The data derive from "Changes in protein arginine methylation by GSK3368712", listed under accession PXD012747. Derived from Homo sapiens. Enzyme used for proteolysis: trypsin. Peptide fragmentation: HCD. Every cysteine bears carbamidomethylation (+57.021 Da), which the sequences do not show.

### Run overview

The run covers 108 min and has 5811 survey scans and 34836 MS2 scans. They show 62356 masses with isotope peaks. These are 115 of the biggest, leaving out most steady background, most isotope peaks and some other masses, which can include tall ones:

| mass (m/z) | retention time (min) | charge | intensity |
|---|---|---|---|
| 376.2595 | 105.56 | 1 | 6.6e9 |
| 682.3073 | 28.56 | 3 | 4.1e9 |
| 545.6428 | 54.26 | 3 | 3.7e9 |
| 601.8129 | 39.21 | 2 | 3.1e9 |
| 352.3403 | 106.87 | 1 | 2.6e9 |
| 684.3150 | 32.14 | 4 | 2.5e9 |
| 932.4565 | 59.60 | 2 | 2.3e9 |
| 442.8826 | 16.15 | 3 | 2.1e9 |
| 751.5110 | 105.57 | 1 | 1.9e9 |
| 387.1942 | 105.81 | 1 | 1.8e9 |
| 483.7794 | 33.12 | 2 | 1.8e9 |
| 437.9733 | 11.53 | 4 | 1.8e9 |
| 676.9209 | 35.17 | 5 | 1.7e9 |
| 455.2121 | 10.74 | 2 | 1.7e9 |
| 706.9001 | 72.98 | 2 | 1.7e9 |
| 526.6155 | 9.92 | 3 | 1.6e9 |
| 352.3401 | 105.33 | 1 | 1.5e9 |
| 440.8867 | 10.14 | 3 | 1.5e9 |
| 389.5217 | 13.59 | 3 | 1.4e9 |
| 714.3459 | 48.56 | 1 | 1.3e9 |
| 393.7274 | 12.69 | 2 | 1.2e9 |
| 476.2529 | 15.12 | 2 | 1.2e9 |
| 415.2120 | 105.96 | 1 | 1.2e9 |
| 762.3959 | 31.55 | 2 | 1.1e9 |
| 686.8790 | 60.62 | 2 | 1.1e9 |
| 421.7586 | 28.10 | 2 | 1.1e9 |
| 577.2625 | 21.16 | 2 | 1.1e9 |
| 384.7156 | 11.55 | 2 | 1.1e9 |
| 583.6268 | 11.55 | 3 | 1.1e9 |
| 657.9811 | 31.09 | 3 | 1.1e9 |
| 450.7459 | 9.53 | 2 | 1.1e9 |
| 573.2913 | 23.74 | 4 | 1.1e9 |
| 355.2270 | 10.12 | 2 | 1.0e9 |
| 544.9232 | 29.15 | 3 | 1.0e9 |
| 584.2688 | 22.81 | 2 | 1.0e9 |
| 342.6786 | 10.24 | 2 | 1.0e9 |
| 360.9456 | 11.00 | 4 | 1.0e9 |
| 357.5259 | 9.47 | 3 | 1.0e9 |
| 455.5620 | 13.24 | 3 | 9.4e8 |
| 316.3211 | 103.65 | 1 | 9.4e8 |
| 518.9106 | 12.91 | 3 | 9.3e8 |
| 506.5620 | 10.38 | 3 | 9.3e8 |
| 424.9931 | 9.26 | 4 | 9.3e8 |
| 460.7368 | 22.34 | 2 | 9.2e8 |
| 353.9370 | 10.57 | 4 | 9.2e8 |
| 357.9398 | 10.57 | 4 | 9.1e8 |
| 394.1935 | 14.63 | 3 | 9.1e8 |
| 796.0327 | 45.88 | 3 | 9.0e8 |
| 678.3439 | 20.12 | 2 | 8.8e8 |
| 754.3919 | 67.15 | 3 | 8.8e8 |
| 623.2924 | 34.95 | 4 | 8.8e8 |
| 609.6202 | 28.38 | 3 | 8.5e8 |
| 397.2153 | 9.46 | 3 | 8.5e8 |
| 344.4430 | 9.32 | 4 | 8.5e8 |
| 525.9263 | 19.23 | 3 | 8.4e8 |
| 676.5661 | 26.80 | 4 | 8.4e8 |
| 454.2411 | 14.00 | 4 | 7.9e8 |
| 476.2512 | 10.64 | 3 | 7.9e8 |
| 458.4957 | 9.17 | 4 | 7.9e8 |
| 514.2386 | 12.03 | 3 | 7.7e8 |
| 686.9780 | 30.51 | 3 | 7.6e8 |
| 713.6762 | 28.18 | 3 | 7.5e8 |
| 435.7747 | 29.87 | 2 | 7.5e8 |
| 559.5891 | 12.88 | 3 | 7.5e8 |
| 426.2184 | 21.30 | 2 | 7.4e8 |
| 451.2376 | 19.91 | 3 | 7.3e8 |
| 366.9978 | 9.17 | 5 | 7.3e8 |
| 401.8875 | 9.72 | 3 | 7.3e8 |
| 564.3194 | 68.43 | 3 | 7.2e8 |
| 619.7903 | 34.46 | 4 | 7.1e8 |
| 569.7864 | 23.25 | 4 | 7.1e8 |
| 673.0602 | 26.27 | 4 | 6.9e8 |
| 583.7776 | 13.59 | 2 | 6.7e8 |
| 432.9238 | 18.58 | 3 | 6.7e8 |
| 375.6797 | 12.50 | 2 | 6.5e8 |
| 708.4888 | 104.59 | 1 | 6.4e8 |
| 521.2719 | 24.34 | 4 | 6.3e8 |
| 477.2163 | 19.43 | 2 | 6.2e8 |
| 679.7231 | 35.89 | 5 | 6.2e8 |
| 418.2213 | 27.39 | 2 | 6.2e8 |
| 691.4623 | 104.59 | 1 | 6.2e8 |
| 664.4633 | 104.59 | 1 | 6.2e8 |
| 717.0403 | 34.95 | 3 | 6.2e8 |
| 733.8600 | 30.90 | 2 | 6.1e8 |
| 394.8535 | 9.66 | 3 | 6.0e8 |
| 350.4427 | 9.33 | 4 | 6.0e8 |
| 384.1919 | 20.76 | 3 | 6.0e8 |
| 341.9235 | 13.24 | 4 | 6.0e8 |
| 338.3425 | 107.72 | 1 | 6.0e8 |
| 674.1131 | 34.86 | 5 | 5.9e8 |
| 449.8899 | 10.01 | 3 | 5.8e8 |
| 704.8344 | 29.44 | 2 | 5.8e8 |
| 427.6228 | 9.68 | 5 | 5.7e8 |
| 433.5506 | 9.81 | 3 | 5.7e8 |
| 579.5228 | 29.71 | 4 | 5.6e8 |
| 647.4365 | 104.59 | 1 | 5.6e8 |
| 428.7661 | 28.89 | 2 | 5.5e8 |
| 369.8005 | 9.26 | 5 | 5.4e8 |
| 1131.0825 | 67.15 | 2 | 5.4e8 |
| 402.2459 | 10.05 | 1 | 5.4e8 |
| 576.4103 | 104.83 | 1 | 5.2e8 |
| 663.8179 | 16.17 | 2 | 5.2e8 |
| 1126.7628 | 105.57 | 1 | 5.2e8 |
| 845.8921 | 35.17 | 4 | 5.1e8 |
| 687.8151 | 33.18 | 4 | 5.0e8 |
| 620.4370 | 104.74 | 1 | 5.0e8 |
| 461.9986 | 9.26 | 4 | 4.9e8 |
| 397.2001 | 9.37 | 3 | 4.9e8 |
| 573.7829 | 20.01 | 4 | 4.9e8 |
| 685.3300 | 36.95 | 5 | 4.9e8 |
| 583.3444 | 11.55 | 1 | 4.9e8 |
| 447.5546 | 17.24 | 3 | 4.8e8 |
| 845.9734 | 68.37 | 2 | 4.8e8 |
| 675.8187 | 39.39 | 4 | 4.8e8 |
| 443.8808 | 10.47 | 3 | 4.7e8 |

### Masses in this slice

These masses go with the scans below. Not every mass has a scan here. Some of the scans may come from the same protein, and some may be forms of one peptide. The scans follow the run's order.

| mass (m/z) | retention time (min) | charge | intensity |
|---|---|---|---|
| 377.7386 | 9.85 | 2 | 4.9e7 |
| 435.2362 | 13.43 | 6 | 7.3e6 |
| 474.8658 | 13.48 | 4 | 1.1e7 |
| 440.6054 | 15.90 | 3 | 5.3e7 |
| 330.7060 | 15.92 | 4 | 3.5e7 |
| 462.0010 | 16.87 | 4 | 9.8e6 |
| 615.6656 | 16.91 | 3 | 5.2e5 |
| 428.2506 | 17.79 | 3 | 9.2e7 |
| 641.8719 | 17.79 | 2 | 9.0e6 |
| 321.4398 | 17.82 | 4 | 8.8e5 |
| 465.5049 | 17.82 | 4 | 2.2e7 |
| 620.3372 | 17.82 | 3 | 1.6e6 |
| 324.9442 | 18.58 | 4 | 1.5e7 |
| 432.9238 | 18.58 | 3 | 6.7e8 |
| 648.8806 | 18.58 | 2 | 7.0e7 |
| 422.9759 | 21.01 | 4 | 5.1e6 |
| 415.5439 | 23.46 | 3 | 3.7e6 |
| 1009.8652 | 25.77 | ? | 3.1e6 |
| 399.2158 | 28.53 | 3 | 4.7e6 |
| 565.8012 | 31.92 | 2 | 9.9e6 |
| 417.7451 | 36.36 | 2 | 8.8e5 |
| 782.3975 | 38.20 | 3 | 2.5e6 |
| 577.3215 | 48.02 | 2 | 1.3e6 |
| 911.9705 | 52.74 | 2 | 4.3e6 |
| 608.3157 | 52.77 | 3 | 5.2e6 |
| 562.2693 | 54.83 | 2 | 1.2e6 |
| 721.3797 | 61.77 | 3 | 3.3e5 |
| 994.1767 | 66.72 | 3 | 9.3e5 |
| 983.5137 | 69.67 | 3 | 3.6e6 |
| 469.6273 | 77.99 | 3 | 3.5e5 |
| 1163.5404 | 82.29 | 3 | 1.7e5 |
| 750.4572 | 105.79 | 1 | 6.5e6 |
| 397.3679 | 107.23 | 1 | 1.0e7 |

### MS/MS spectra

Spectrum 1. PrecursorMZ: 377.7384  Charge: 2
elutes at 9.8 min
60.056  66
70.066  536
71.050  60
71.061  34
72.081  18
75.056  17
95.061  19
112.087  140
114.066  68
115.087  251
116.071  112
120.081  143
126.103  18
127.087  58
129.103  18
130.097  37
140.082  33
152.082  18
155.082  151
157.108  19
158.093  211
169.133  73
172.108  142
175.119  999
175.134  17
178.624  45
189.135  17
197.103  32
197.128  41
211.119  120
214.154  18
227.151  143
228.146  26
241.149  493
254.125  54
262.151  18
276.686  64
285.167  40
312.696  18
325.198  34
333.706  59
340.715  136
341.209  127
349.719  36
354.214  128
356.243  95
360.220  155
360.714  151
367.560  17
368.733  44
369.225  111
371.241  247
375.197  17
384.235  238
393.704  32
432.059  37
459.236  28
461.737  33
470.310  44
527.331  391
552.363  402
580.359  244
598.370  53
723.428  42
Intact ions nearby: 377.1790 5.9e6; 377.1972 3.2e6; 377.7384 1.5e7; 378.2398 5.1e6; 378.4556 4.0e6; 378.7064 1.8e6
Match: GR(+14.02)GVPVR, 0.98
From: KH domain-containing, RNA-binding, signal transduction-associated protein 1 (KHDRBS1, Q07666)
Peak annotations: 175.119 = y1+ | 70.066 = P immonium | 241.149 = b5++ | 552.363 = a6+ | 527.331 = y5+ | 371.241 = y3+ | 580.359 = b6+ | 384.235 = b4+ | 158.093 = y1-NH3+ | 112.087 = R-NH3 immonium | 340.715 = y6-NH3++ | 354.214 = y3-NH3+ | 211.119 = b2-NH3+ | 369.225 = precursor-NH3++ | 356.243 = a4+ | 169.133 = int VP-CO | 368.733 = precursor-H2O++ | 470.310 = y4+ | 197.128 = int VP | 285.167 = b3+ | 228.146 = b2+ | 157.108 = y1-H2O+ | 72.081 = V immonium

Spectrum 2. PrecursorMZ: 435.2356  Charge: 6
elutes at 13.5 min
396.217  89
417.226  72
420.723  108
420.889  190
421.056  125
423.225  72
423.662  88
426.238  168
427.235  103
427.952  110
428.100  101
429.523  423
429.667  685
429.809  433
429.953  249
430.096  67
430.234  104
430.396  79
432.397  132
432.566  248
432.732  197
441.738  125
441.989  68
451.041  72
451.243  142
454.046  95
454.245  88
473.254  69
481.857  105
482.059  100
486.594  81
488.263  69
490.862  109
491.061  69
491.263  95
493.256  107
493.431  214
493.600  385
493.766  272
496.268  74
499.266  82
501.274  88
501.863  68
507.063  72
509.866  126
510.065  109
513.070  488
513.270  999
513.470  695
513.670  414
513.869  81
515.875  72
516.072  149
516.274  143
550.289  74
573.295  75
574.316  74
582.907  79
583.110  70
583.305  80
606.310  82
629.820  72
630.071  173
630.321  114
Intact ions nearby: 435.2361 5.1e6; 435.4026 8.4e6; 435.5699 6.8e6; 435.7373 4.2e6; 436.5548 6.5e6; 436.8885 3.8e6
Match: unknown

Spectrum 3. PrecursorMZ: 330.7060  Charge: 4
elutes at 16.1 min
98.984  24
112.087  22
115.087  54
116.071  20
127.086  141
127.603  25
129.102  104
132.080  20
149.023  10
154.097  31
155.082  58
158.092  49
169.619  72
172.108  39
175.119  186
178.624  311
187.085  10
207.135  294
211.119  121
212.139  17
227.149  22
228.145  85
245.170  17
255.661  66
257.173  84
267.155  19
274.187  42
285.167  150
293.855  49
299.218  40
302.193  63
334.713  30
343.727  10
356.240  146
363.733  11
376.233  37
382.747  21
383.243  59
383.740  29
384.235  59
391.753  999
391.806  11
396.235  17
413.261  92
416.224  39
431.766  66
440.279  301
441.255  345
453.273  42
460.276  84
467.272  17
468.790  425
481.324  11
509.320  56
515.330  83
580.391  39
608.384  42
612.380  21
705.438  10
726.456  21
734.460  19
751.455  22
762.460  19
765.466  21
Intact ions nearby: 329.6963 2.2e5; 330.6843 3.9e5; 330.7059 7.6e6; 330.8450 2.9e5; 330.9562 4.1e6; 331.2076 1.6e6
Match: GR(+14.02)GVGPPR(+14.02)GALVR, 0.90
From: KH domain-containing, RNA-binding, signal transduction-associated protein 1 (KHDRBS1, Q07666)
Peak annotations: 391.753 = y7++ | 468.790 = y9++ | 441.255 = b5+ | 440.279 = y8++ | 175.119 = y1+ | 285.167 = b3+ | 356.240 = a4+ | 127.086 = int GP-CO | 211.119 = b2-NH3+ | 413.261 = a5+ | 228.145 = b2+ | 460.276 = y9-NH3++ | 257.173 = a3+ | 515.330 = y5+ | 431.766 = y8-NH3++ | 383.243 = y7-NH3++ | 384.235 = b4+ | 155.082 = int GP | 509.320 = int PR(+14.02)GAL | 293.855 = y8+++ | 158.092 = y1-NH3+ | 608.384 = int PR(+14.02)GALV | 274.187 = y2+ | 334.713 = y6-NH3++ | 112.087 = R-NH3 immonium | 765.466 = y7-NH3+ | 267.155 = b3-H2O+ | 396.235 = int PR(+14.02)GA | 467.272 = b10++

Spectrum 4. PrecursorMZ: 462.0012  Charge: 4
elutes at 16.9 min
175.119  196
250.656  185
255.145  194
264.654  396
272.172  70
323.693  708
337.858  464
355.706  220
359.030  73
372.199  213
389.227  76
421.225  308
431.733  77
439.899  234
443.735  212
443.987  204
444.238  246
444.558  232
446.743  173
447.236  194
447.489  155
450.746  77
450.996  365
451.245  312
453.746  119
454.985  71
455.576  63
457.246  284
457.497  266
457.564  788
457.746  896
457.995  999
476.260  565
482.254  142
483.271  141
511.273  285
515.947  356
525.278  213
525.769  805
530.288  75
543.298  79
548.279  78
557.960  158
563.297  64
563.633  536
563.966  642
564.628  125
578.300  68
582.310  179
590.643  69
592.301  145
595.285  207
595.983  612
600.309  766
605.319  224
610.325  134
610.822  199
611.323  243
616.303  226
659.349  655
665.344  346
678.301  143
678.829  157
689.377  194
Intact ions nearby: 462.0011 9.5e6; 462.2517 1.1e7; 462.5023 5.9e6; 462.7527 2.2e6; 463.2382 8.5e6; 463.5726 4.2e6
Match: RTNRPGISTTDR(+14.02)GFPR, 0.99
From: Polyadenylate-binding protein 2 (PABPN1, Q86U42) (or a close relative)
Peak annotations: 457.995 = precursor-NH3++++ 13C | 457.746 = precursor-NH3++++ | 525.769 = y9++ | 600.309 = b11++ | 323.693 = y5++ | 659.349 = y12++ | 563.966 = y15+++ 13C | 476.260 = y4+ | 563.633 = y15+++ | 264.654 = b4++ | 665.344 = b6-NH3+ | 511.273 = b4-NH3+ | 457.246 = b12+++ | 457.497 = precursor-H2O++++ | 611.323 = y11++ 13C | 439.899 = y12+++ | 372.199 = b3+ | 525.278 = b14+++ | 610.822 = y11++ | 175.119 = y1+ | 255.145 = y2-NH3+ | 582.310 = y10++ | 482.254 = y8++ | 483.271 = b9-H2O++ | 431.733 = y7++ | 389.227 = b7-H2O++ | 272.172 = y2+

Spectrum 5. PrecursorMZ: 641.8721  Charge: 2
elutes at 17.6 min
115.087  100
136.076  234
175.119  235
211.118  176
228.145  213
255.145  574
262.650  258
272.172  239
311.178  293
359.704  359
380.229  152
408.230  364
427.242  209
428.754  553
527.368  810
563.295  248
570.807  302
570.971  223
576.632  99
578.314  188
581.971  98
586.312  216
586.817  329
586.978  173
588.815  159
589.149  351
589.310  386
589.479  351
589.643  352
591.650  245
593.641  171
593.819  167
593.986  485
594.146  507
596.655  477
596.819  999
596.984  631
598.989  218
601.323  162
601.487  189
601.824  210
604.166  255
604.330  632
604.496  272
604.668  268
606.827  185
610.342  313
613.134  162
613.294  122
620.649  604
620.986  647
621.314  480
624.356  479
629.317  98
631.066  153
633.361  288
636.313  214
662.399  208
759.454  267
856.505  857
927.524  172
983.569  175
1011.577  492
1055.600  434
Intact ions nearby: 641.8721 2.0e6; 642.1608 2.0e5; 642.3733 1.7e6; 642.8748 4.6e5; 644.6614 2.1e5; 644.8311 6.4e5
Match: GR(+14.02)GAAPPPPPVPR, 0.99
From: KH domain-containing, RNA-binding, signal transduction-associated protein 1 (KHDRBS1, Q07666)
Peak annotations: 856.505 = y8+ | 604.330 = b7-NH3+ | 255.145 = y2-NH3+ | 428.754 = y8++ | 1011.577 = b11+ | 1055.600 = y11+ | 408.230 = b9++ | 359.704 = b8++ | 311.178 = b7++ | 633.361 = precursor-NH3++ | 759.454 = y7+ | 262.650 = b6++ | 272.172 = y2+ | 175.119 = y1+ | 228.145 = b2+ | 427.242 = b5+ | 662.399 = y6+ | 211.118 = b2-NH3+ | 380.229 = y7++

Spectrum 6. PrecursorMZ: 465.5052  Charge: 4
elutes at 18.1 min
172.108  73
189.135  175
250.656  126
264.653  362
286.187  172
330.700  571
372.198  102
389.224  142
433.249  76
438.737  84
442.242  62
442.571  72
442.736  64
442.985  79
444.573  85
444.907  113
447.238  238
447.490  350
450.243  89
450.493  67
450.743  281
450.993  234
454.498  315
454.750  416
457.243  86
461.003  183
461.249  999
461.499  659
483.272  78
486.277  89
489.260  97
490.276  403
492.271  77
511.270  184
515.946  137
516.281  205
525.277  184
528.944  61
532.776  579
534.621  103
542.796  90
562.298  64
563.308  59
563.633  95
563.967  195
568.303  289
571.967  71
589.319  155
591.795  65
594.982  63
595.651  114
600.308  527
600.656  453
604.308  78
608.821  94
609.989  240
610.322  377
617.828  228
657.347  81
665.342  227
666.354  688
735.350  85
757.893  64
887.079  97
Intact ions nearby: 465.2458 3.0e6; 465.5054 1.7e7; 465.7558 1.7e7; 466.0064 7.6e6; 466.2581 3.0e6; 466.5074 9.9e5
Compared with scan 4, this peptide measures about 14.02 Da heavier. Shared peaks include scan 4's b3+, b4++, b11++, b12+++ and b14+++. Shifted by that mass, divided by the ion's charge: that scan's y1+ to 189.135, y2+ to 286.187, y4+ to 490.276, y5++ to 330.700, y7++ to 438.737.
Match: RTNRPGISTTDR(+14.02)GFPR(+14.02), 0.90
From: Polyadenylate-binding protein 2 (PABPN1, Q86U42) (or a close relative)
Peak annotations: 461.249 = precursor-NH3++++ | 666.354 = y12++ | 461.499 = precursor-NH3++++ 13C | 532.776 = y9++ | 330.700 = y5++ | 600.308 = b11++ | 490.276 = y4+ | 264.653 = b4++ | 568.303 = y15+++ | 617.828 = y11++ | 665.342 = b6-NH3+ | 511.270 = b4-NH3+ | 525.277 = b14+++ | 461.003 = precursor-H2O++++ | 189.135 = y1+ | 286.187 = y2+ | 589.319 = y10++ | 389.224 = b7-H2O++ | 444.907 = y12+++ 13C | 534.621 = y14+++ | 372.198 = b3+ | 489.260 = y8++ | 608.821 = y11-H2O++ | 542.796 = b10++ | 457.243 = b12+++ | 444.573 = y12+++ | 438.737 = y7++ | 657.347 = y12-H2O++ | 492.271 = b9++ | 172.108 = y1-NH3+ | 591.795 = b11-NH3++

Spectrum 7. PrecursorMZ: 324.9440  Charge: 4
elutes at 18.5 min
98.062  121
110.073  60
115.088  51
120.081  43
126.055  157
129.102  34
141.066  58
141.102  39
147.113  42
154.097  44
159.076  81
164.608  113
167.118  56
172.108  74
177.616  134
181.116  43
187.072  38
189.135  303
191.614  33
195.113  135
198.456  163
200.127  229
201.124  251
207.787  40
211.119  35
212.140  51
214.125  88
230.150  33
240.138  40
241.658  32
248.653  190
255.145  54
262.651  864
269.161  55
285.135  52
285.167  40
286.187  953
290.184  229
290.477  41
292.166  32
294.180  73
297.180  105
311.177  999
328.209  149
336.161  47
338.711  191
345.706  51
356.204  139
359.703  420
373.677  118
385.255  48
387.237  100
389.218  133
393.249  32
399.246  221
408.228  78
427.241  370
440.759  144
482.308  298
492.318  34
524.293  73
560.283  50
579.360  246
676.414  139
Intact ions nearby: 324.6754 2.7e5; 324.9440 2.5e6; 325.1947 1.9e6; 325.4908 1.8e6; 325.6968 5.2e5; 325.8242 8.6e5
Relative to scan 5, the neutral mass is about 14.02 Da heavier. Recurring here: scan 5's b5+, b6++, b7++, b8++ and b9++. Moved by the same mass, divided by the ion's charge: scan 5's y1+ to 189.135, y2+ to 286.187, y6+ to 676.414, y7++ to 387.237.
Match: GR(+14.02)GAAPPPPPVPR(+14.02), 0.85
From: KH domain-containing, RNA-binding, signal transduction-associated protein 1 (KHDRBS1, Q07666)
Peak annotations: 311.177 = b7++ | 286.187 = y2+ | 262.651 = b6++ | 359.703 = b8++ | 427.241 = b5+ | 189.135 = y1+ | 482.308 = y4+ | 579.360 = y5+ | 290.184 = y5++ | 399.246 = a5+ | 338.711 = y6++ | 328.209 = a4+ | 676.414 = y6+ | 356.204 = b4+ | 195.113 = int PP | 389.218 = int PPPP | 387.237 = y7++ | 214.125 = b5++ | 408.228 = b9++ | 172.108 = y1-NH3+ | 524.293 = b6+ | 294.180 = int PPV | 167.118 = int PP-CO | 269.161 = y2-NH3+ | 385.255 = y3+ | 285.167 = b3+ | 211.119 = b2-NH3+ | 241.658 = y4++ | 292.166 = int PPP

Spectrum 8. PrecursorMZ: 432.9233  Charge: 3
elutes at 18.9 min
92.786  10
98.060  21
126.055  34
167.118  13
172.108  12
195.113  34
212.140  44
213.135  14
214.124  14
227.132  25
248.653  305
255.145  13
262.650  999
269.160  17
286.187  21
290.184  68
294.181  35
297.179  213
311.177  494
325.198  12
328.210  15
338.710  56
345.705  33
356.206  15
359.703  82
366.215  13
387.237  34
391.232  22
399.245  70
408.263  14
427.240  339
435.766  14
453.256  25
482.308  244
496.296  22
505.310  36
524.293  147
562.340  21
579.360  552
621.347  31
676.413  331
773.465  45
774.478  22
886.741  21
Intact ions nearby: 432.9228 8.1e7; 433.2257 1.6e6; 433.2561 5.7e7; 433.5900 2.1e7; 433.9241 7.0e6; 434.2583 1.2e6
Same neutral mass as scan 7, in a different charge state and at about the same time. Recurring here: scan 7's b8++, y2+, y4+, y5+, y5++, y6+, y6++ and y7++.
Match: GR(+14.02)GAAPPPPPVPR(+14.02), 0.85
From: KH domain-containing, RNA-binding, signal transduction-associated protein 1 (KHDRBS1, Q07666)
Peak annotations: 262.650 = b6++ | 579.360 = y5+ | 311.177 = b7++ | 427.240 = b5+ | 676.413 = y6+ | 482.308 = y4+ | 524.293 = b6+ | 359.703 = b8++ | 399.245 = a5+ | 290.184 = y5++ | 338.710 = y6++ | 773.465 = y7+ | 294.181 = int PPV | 387.237 = y7++ | 195.113 = int PP | 621.347 = b7+ | 496.296 = a6+ | 391.232 = int PPPV | 286.187 = y2+ | 269.160 = y2-NH3+ | 356.206 = b4+ | 328.210 = a4+ | 435.766 = y8++ | 214.124 = b5++ | 167.118 = int PP-CO | 172.108 = y1-NH3+

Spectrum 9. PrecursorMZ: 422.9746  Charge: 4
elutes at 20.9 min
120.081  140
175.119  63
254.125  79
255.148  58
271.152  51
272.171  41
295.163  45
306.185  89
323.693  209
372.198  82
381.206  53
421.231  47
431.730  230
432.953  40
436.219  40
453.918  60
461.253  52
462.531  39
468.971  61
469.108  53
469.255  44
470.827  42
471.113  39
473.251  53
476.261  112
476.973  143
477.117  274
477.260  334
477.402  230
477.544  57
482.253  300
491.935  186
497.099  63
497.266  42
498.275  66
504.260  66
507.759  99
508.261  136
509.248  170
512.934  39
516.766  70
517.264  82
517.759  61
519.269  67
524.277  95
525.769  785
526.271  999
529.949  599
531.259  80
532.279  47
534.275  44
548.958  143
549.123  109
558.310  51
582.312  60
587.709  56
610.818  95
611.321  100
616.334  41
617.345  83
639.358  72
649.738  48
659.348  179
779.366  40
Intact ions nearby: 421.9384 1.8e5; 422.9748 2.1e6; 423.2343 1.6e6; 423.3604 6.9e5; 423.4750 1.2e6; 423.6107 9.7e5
Compared with scan 4, the neutral mass is about 156.11 Da lighter. Recurring here: scan 4's y4+, y5++, y7++, y8++, y9++, y10++, y11++ and y12++.
Match: TNRPGISTTDR(+14.02)GFPR, 0.99
From: Polyadenylate-binding protein 2 (PABPN1, Q86U42) (or a close relative)
Peak annotations: 526.271 = b5+ | 525.769 = y9++ | 529.949 = y14+++ | 482.253 = y8++ | 431.730 = y7++ | 323.693 = y5++ | 491.935 = y13+++ | 659.348 = y12++ | 509.248 = b5-NH3+ | 120.081 = F immonium | 508.261 = b5-H2O+ | 476.261 = y4+ | 611.321 = y11++ 13C | 610.818 = y11++ | 517.264 = y9-H2O++ 13C | 372.198 = b3+ | 639.358 = b6+ | 516.766 = y9-H2O++ | 498.275 = a5+ | 175.119 = y1+ | 582.312 = y10++ | 255.148 = y2-NH3+ | 381.206 = y6++ | 271.152 = int NR | 469.255 = b4+ | 272.171 = y2+

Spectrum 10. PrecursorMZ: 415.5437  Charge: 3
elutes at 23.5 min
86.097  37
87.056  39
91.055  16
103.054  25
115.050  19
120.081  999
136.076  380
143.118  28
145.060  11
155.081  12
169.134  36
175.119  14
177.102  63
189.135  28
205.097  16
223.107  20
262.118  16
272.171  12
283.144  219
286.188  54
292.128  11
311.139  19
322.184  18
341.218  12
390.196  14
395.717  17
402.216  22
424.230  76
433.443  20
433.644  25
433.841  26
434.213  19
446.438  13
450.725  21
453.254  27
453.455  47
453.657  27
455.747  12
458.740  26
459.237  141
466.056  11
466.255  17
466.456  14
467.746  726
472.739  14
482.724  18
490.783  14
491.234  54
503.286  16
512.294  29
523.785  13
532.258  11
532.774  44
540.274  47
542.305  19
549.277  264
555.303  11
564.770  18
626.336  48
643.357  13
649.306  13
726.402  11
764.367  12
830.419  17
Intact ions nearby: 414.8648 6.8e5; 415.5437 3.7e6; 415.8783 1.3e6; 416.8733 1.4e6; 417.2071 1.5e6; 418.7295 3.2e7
Match: FYSGFNSR(+14.02)PR, 0.75; else FYSGFNSRPR(+14.02), 0.20
The peaks do not settle the modification site.
From: Polyadenylate-binding protein 2 (PABPN1, Q86U42) (or a close relative)
Peak annotations under the best match: 120.081 = F immonium | 467.746 = y8++ | 136.076 = Y immonium | 549.277 = y9++ | 283.144 = a2+ | 459.237 = y8-NH3++ | 424.230 = y7++ | 177.102 = int GF-CO | 626.336 = y5-NH3+ | 540.274 = y9-H2O++ | 87.056 = N immonium | 512.294 = y4-NH3+ | 458.740 = y8-H2O++ | 311.139 = b2+ | 322.184 = y5++ | 395.717 = y6++ | 830.419 = y7-NH3+ | 262.118 = int FN | 205.097 = int GF | 175.119 = y1+ | 643.357 = y5+ | 272.171 = y2+ | 145.060 = int SG | 292.128 = int SGF

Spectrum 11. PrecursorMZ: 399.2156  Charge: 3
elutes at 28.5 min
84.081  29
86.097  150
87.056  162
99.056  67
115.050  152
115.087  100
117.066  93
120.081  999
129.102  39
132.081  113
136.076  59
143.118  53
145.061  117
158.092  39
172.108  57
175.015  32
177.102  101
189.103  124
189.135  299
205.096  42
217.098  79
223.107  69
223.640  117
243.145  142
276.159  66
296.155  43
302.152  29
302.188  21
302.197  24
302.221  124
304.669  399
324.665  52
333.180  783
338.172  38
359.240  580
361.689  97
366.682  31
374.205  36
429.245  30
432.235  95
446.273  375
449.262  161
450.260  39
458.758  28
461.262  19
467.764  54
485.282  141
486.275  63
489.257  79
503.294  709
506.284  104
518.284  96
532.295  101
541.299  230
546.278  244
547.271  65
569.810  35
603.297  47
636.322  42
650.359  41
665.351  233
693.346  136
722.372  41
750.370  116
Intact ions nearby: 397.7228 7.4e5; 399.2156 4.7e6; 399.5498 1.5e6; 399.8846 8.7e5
Match: GGFR(+14.02)GGFGSGIR(+14.02), 0.90
From: Small ribosomal subunit protein uS5 (RPS2, P15880)
Peak annotations: 120.081 = F immonium | 503.294 = y5+ | 359.240 = y3+ | 446.273 = y4+ | 189.135 = y1+ | 546.278 = b6+ | 665.351 = a7+ | 541.299 = y10++ | 87.056 = a2+ | 115.050 = b2+ | 86.097 = L/I immonium | 243.145 = y5-H2O++ | 485.282 = y5-H2O+ | 693.346 = b7+ | 302.221 = y2+ | 145.061 = int GS | 223.640 = y4++ | 750.370 = b8+ | 532.295 = y10-H2O++ | 177.102 = int GF-CO | 518.284 = a6+ | 432.235 = b4+ | 117.066 = int GS-CO | 489.257 = b5+ | 172.108 = y1-NH3+ | 467.764 = y9++ | 205.096 = int GF | 722.372 = a8+ | 650.359 = y6+ | 338.172 = b7-H2O++ | 569.810 = y11++ | 366.682 = b8-H2O++ | 429.245 = y4-NH3+ | 458.758 = y9-H2O++ | 461.262 = a5+

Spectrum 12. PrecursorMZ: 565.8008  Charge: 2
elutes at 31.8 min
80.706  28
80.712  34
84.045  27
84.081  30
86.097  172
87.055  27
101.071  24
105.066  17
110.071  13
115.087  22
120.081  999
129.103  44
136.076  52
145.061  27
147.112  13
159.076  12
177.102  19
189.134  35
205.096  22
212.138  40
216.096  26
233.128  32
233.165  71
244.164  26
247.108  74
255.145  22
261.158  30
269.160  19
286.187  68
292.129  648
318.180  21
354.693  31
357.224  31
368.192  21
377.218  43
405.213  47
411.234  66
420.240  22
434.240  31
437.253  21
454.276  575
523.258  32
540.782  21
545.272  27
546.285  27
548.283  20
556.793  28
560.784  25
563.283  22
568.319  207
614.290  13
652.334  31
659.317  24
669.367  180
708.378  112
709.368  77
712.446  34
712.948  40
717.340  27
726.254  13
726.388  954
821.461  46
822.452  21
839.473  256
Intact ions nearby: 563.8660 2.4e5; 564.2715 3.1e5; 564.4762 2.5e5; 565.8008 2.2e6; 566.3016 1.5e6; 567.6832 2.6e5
Match: SGFLGTNPAPR(+14.02), 0.99
From: Decreased expression in renal and prostate cancer protein (DERPC, P0CG12)
Peak annotations: 120.081 = F immonium | 726.388 = y7+ | 292.129 = b3+ | 454.276 = y4+ | 839.473 = y8+ | 568.319 = y5+ | 669.367 = y6+ | 86.097 = L/I immonium | 708.378 = y7-H2O+ | 709.368 = y7-NH3+ | 233.165 = int FL-CO | 286.187 = y2+ | 411.234 = y8-H2O++ | 405.213 = b4+ | 821.461 = y8-H2O+ | 377.218 = a4+ | 189.134 = y1+ | 652.334 = y6-NH3+ | 357.224 = y3+ | 354.693 = y7-H2O++ | 261.158 = int FL | 556.793 = precursor-H2O++ | 87.055 = N immonium | 145.061 = b2+ | 545.272 = b6-H2O+ | 216.096 = int TN | 659.317 = b7-H2O+ | 563.283 = b6+ | 205.096 = int GF | 420.240 = y8++ | 318.180 = int GFL | 437.253 = y4-NH3+ | 822.452 = y8-NH3+ | 269.160 = y2-NH3+ | 177.102 = int GF-CO | 159.076 = int GT

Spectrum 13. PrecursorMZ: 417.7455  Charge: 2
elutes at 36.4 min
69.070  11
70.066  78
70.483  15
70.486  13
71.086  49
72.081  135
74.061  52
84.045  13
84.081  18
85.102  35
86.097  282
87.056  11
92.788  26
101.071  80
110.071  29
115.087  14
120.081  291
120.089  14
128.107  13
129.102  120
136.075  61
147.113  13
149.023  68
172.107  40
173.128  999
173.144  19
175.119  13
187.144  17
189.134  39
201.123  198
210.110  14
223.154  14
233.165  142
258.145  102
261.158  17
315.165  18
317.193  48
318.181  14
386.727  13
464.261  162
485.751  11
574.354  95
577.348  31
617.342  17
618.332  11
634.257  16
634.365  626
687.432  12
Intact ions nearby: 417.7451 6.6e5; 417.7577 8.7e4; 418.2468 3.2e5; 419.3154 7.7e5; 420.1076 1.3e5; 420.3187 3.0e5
Match: TVGLFAGR(+14.02), 0.95
From: Coilin (COIL, P38432)
Peak annotations: 173.128 = a2+ | 634.365 = y6+ | 120.081 = F immonium | 86.097 = L/I immonium | 201.123 = b2+ | 464.261 = y4+ | 233.165 = int LF-CO | 72.081 = V immonium | 258.145 = b3+ | 74.061 = a1+ | 317.193 = y3+ | 172.107 = y1-NH3+ | 189.134 = y1+ | 577.348 = y5+ | 617.342 = y6-NH3+ | 261.158 = int LF | 318.181 = int GLF

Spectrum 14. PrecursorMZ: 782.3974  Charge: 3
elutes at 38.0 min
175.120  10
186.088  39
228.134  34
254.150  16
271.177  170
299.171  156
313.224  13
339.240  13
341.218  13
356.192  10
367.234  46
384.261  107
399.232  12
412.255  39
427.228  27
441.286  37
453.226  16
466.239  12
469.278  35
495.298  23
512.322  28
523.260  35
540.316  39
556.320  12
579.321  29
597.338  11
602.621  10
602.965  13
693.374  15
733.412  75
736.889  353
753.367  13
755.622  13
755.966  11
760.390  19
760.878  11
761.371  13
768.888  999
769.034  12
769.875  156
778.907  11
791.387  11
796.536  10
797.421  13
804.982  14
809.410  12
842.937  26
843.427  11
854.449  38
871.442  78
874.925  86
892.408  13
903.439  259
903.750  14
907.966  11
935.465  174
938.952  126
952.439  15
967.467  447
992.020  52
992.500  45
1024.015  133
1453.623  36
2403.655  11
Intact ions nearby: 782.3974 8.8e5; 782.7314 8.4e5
Match: AGGLLGAGPDPR(+14.02)GGGPM(+15.99)GPGSGPNLR, 0.90
From: Decreased expression in renal and prostate cancer protein (DERPC, P0CG12)
Peak annotations: 768.888 = y16++ | 967.467 = y21++ | 736.889 = y16-CH4SO++ | 903.439 = y19++ | 935.465 = y21-CH4SO++ | 271.177 = y2-NH3+ | 299.171 = b4+ | 1024.015 = y22++ | 938.952 = y20++ | 384.261 = a5+ | 874.925 = y18++ | 871.442 = y19-CH4SO++ | 186.088 = b3+ | 412.255 = b5+ | 540.316 = b7+ | 854.449 = y9+ | 469.278 = b6+ | 228.134 = int NL | 579.321 = b8-H2O+ | 512.322 = a7+ | 797.421 = y8+ | 341.218 = int GGLL | 809.410 = b10+ | 556.320 = y5+ | 597.338 = b8+ | 175.120 = y1+

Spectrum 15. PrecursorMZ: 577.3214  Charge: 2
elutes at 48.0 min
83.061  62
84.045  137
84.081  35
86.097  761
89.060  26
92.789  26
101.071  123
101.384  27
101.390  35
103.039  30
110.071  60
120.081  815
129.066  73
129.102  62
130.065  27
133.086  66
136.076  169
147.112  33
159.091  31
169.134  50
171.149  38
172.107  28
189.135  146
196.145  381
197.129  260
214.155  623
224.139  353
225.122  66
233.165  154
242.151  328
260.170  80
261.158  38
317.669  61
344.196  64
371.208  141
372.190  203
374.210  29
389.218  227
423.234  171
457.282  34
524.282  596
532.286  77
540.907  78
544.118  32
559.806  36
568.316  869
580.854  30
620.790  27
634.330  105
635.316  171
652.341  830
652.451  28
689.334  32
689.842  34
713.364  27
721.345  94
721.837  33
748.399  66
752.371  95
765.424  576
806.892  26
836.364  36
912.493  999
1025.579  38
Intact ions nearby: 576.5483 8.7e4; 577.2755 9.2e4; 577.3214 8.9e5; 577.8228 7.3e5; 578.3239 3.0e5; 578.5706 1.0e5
Match: QLFLQTYAR(+14.02), 0.99
From: Coatomer subunit alpha (COPA, P53621)
Peak annotations: 912.493 = y7+ | 568.316 = precursor-H2O++ | 652.341 = y5+ | 120.081 = F immonium | 86.097 = L/I immonium | 214.155 = a2+ | 524.282 = y4+ | 765.424 = y6+ | 224.139 = b2-H2O+ | 242.151 = b2+ | 389.218 = b3+ | 372.190 = b3-NH3+ | 423.234 = y3+ | 635.316 = y5-NH3+ | 136.076 = Y immonium | 233.165 = int LF-CO | 189.135 = y1+ | 371.208 = b3-H2O+ | 84.045 = Q-NH3 immonium | 101.071 = a1+ | 634.330 = y5-H2O+ | 260.170 = y2+ | 225.122 = b2-NH3+ | 748.399 = y6-NH3+ | 317.669 = y5-H2O++ | 1025.579 = y8+ | 261.158 = int LF | 374.210 = y6-H2O++ | 172.107 = y1-NH3+

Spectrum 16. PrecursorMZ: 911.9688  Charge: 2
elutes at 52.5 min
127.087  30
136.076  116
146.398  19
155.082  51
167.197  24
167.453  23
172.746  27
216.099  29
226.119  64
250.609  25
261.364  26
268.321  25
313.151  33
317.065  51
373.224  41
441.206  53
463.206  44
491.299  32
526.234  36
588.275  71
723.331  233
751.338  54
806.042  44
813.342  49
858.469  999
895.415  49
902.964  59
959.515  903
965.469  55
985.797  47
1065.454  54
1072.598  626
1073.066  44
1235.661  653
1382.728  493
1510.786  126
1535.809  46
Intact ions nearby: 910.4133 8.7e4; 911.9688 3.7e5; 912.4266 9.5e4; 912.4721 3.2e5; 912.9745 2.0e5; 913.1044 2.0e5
Match: GPASQFYITPSTSLSPR(+14.02), 0.99
From: YLP motif-containing protein 1 (YLPM1, P49750)
Peak annotations: 858.469 = y8+ | 959.515 = y9+ | 1235.661 = y11+ | 1072.598 = y10+ | 1382.728 = y12+ | 1510.786 = y13+ | 136.076 = Y immonium | 588.275 = b6+ | 226.119 = b3+ | 902.964 = precursor-H2O++ | 965.469 = b9+ | 751.338 = b7+ | 441.206 = b5+ | 155.082 = b2+ | 373.224 = y3+ | 313.151 = b4+ | 127.087 = a2+ | 216.099 = int SQ

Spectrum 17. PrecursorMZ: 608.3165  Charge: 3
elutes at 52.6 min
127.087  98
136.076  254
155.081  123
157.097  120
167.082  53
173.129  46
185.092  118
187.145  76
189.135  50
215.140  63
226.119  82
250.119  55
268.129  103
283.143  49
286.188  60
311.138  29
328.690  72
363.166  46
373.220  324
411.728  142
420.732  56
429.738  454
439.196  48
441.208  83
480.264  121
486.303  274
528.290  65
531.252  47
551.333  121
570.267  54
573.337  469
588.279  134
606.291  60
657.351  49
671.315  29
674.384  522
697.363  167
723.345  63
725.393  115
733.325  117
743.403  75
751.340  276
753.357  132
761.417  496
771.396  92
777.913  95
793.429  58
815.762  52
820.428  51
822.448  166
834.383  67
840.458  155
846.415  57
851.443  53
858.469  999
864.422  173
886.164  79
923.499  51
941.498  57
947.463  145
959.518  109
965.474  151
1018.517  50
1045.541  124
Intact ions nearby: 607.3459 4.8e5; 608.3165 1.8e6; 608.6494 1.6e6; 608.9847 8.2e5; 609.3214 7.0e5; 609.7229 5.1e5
The same neutral mass as scan 16, in a different charge state and at about the same time. Shared peaks include scan 16's b3+, b5+, b6+, b7+, b9+, y3+, y8+ and y9+.
Match: GPASQFYITPSTSLSPR(+14.02), 0.99
From: YLP motif-containing protein 1 (YLPM1, P49750)
Peak annotations: 858.469 = y8+ | 674.384 = y6+ | 761.417 = y7+ | 573.337 = y5+ | 429.738 = y8++ | 373.220 = y3+ | 751.340 = b7+ | 486.303 = y4+ | 136.076 = Y immonium | 864.422 = b8+ | 840.458 = y8-H2O+ | 965.474 = b9+ | 947.463 = b9-H2O+ | 588.279 = b6+ | 155.081 = b2+ | 480.264 = y9++ | 157.097 = int PS-CO | 185.092 = int PS | 733.325 = b7-H2O+ | 959.518 = y9+ | 127.087 = a2+ | 441.208 = b5+ | 226.119 = b3+ | 187.145 = int IT-CO | 743.403 = y7-H2O+ | 328.690 = y6-H2O++ | 528.290 = y10-NH3++ | 215.140 = int IT | 723.345 = a7+ | 286.188 = y2+ | 941.498 = y9-H2O+ | 846.415 = b8-H2O+ | 420.732 = y8-H2O++ | 570.267 = b6-H2O+ | 167.082 = int PS-H2O | 189.135 = y1+ | 657.351 = y6-NH3+ | 283.143 = int FY-CO | 439.196 = int QFY | 363.166 = int SQF | 311.138 = int FY

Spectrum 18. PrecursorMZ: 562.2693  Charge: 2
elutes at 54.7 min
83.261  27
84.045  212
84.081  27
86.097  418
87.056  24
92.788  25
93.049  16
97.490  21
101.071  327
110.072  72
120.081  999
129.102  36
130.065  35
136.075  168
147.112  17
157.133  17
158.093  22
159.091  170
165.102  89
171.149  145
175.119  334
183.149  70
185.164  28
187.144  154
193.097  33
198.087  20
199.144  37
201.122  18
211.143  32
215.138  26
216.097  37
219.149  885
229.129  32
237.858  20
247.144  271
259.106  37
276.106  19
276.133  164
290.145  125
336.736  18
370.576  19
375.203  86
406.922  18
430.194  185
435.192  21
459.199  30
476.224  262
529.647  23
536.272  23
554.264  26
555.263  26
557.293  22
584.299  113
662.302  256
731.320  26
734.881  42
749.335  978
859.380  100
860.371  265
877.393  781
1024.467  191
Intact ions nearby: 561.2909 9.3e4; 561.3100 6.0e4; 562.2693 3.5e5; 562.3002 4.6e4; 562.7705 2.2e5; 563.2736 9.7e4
Match: VFQSWWDR, 0.99
From: Bcl2-associated agonist of cell death (BAD, Q92934)
Peak annotations: 120.081 = F immonium | 749.335 = y5+ | 219.149 = a2+ | 877.393 = y6+ | 175.119 = y1+ | 101.071 = Q immonium | 247.144 = b2+ | 860.371 = y6-NH3+ | 476.224 = y3+ | 662.302 = y4+ | 84.045 = Q-NH3 immonium | 1024.467 = y7+ | 430.194 = y6-H2O++ | 159.091 = W immonium | 276.133 = int FQ | 290.145 = y2+ | 859.380 = y6-H2O+ | 375.203 = b3+ | 216.097 = int QS | 459.199 = y3-NH3+ | 731.320 = y5-H2O+ | 158.093 = y1-NH3+ | 198.087 = int QS-H2O

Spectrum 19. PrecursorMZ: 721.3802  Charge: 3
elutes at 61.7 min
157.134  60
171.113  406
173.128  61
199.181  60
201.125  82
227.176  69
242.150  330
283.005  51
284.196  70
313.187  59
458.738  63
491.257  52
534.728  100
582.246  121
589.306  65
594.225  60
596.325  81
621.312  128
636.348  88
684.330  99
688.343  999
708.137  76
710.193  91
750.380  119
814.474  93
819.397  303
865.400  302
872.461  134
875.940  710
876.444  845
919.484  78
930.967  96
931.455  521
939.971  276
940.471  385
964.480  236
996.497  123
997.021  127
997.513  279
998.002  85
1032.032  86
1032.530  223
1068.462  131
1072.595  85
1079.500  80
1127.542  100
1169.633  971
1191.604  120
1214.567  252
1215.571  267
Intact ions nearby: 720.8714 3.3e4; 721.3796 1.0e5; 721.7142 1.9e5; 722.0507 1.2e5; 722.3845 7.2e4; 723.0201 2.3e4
Match: unassigned

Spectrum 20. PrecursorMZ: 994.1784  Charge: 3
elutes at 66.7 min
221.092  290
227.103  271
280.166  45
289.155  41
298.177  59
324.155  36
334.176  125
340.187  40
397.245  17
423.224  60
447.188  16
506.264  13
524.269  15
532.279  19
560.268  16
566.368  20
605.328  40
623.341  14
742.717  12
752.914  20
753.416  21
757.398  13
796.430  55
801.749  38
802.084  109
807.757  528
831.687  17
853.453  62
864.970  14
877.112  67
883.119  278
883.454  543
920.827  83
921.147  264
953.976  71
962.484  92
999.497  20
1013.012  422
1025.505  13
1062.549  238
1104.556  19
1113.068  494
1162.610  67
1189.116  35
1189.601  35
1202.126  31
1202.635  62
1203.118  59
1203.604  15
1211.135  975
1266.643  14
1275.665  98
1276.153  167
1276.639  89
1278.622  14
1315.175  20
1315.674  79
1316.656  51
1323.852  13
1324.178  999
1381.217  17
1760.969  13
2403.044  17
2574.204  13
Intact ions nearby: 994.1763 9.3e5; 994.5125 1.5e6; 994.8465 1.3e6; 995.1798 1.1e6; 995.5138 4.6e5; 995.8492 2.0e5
Match: GYLPEPVTVTW(+31.99)NSGTLTNGVRTFPSVR, 0.40
Peak annotations: 1324.178 = y24++ | 1211.135 = y22++ | 883.454 = y24+++ 13C | 1113.068 = y20++ | 1013.012 = y18++ | 221.092 = b2+ | 883.119 = y24+++ | 227.103 = int PE | 1062.549 = y19++ | 334.176 = b3+ | 1275.665 = y23++ | 962.484 = y17++ | 1315.674 = y24-NH3++ | 953.976 = y17-NH3++ | 1162.610 = y21++ | 853.453 = y16++ | 1202.635 = y22-H2O++ 13C | 423.224 = int PEPV | 298.177 = int PVT | 796.430 = y15++ | 280.166 = int PVT-H2O | 340.187 = int LPE | 324.155 = int PEP | 1202.126 = y22-H2O++ | 753.416 = y14++ 13C | 752.914 = y14++ | 1315.175 = y24-H2O++ | 532.279 = a5+ | 1104.556 = y20-NH3++ | 397.245 = int PVTV | 560.268 = b5+ | 524.269 = int PEPVT | 623.341 = int PEPVTV | 1266.643 = y23-H2O++

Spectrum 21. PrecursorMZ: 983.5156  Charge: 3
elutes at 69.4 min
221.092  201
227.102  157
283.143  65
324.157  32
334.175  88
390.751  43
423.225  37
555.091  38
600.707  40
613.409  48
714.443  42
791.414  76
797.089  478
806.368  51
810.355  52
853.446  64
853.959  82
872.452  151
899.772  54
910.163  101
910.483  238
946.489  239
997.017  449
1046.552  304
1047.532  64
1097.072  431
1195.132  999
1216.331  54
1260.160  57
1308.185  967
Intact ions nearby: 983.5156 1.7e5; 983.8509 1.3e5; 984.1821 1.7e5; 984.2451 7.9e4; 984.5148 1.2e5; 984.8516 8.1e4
Match: GYLPEPVTVTWNSGTLTNGVRTFPSVR, 0.90
Peak annotations: 1195.132 = y22++ | 1308.185 = y24++ | 997.017 = y18++ | 1097.072 = y20++ | 1046.552 = y19++ | 946.489 = y17++ | 221.092 = b2+ | 227.102 = int PE | 872.452 = y24+++ | 334.175 = b3+ | 853.446 = y16++ | 423.225 = int PEPV | 324.157 = int PEP

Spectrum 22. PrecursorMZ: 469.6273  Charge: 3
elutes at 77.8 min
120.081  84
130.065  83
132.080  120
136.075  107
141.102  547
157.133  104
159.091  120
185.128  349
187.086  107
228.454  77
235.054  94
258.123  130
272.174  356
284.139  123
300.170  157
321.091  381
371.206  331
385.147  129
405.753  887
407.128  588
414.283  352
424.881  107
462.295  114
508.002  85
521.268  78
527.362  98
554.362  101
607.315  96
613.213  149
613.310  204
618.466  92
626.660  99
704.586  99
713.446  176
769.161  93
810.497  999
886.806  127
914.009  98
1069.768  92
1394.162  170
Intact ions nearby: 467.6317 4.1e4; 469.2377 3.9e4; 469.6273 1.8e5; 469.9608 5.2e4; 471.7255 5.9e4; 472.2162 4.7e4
Match: LWALIPWLPR(+14.02)K, 0.98
From: Isoform 2 of Ribosomal protein S6 kinase alpha-1 (RPS6KA1, Q15418-2)
Peak annotations: 810.497 = y6+ | 405.753 = y6++ | 272.174 = a2+ | 414.283 = y3+ | 185.128 = int AL | 371.206 = b3+ | 713.446 = y5+ | 300.170 = b2+ | 258.123 = int WA | 284.139 = int PW | 159.091 = W immonium | 462.295 = y7++ | 157.133 = int AL-CO | 554.362 = y9++ | 527.362 = y4+

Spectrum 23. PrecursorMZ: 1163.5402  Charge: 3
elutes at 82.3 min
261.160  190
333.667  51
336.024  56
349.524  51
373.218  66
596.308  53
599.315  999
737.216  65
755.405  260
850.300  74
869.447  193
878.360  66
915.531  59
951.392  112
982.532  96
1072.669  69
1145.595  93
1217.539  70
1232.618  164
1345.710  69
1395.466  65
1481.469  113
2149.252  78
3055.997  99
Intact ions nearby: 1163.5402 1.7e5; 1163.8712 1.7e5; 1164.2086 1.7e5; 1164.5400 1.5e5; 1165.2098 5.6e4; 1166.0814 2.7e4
Match: FLVPDM(+15.99)M(+15.99)DDICQEQFLELSYLNGVPEPSR(+14.02), 0.90
From: KH domain-containing, RNA-binding, signal transduction-associated protein 1 (KHDRBS1, Q07666)
Peak annotations: 599.315 = y5+ | 755.405 = y7+ | 869.447 = y8+ | 261.160 = b2+ | 1232.618 = y11+ | 982.532 = y9+ | 1145.595 = y10+ | 1345.710 = y12+ | 373.218 = y3+ | 737.216 = int PDM(+15.99)M(+15.99)DD

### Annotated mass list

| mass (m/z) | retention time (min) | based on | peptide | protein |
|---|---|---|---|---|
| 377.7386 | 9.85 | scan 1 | GR(+14.02)GVPVR | KHDRBS1 |
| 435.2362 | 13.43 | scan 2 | not assigned | - |
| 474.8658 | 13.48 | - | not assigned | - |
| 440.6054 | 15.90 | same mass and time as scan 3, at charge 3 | GR(+14.02)GVGPPR(+14.02)GALVR | KHDRBS1 |
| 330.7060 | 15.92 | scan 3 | GR(+14.02)GVGPPR(+14.02)GALVR | KHDRBS1 |
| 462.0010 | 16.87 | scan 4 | RTNRPGISTTDR(+14.02)GFPR | PABPN1 (or a close relative) |
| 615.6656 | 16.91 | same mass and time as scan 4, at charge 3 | RTNRPGISTTDR(+14.02)GFPR | PABPN1 (or a close relative) |
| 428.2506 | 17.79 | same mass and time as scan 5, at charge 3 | GR(+14.02)GAAPPPPPVPR | KHDRBS1 |
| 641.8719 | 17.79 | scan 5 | GR(+14.02)GAAPPPPPVPR | KHDRBS1 |
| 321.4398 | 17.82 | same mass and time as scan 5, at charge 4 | GR(+14.02)GAAPPPPPVPR | KHDRBS1 |
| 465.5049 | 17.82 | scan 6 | RTNRPGISTTDR(+14.02)GFPR(+14.02) | PABPN1 (or a close relative) |
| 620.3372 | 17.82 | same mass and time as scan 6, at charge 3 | RTNRPGISTTDR(+14.02)GFPR(+14.02) | PABPN1 (or a close relative) |
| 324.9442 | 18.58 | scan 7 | GR(+14.02)GAAPPPPPVPR(+14.02) | KHDRBS1 |
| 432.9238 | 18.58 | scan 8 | GR(+14.02)GAAPPPPPVPR(+14.02) | KHDRBS1 |
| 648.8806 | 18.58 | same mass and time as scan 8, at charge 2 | GR(+14.02)GAAPPPPPVPR(+14.02) | KHDRBS1 |
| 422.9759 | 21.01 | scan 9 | TNRPGISTTDR(+14.02)GFPR | PABPN1 (or a close relative) |
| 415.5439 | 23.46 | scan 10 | FYSGFNSR(+14.02)PR (site uncertain) | PABPN1 (or a close relative) |
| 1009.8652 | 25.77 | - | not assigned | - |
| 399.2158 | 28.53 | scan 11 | GGFR(+14.02)GGFGSGIR(+14.02) | RPS2 |
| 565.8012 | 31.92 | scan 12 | SGFLGTNPAPR(+14.02) | DERPC |
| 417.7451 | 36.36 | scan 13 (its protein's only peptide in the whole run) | TVGLFAGR(+14.02) | COIL (rests on one peptide) |
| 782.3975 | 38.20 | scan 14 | AGGLLGAGPDPR(+14.02)GGGPM(+15.99)GPGSGPNLR | DERPC |
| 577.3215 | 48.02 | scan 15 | QLFLQTYAR(+14.02) | COPA |
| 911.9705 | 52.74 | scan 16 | GPASQFYITPSTSLSPR(+14.02) | YLPM1 |
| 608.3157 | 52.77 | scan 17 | GPASQFYITPSTSLSPR(+14.02) | YLPM1 |
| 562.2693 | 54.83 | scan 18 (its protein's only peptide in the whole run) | VFQSWWDR | BAD (rests on one peptide) |
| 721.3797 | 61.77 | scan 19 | not assigned | - |
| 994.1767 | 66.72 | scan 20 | GYLPEPVTVTW(+31.99)NSGTLTNGVRTFPSVR (only a guess) | - |
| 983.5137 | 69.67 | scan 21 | GYLPEPVTVTWNSGTLTNGVRTFPSVR | - |
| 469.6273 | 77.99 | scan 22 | LWALIPWLPR(+14.02)K | RPS6KA1 |
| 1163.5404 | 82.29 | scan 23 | FLVPDM(+15.99)M(+15.99)DDICQEQFLELSYLNGVPEPSR(+14.02) | KHDRBS1 |
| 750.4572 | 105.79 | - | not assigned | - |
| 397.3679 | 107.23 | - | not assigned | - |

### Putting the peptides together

- Scans 1, 3, 5, 7, 8 and 23: 4 peptides of KH domain-containing, RNA-binding, signal transduction-associated protein 1 (KHDRBS1, Q07666). These scans cover residues 254-315 of its 443 residues.
- Scans 4, 6, 9 and 10: 3 peptides of Polyadenylate-binding protein 2 (PABPN1, Q86U42). These scans cover residues 248-263 and 280-289 of its 306 residues. Each could also come from a close relative.
- Scans 12 and 14: 2 peptides of Decreased expression in renal and prostate cancer protein (DERPC, P0CG12). These scans cover residues 161-186 and 215-225 of its 524 residues.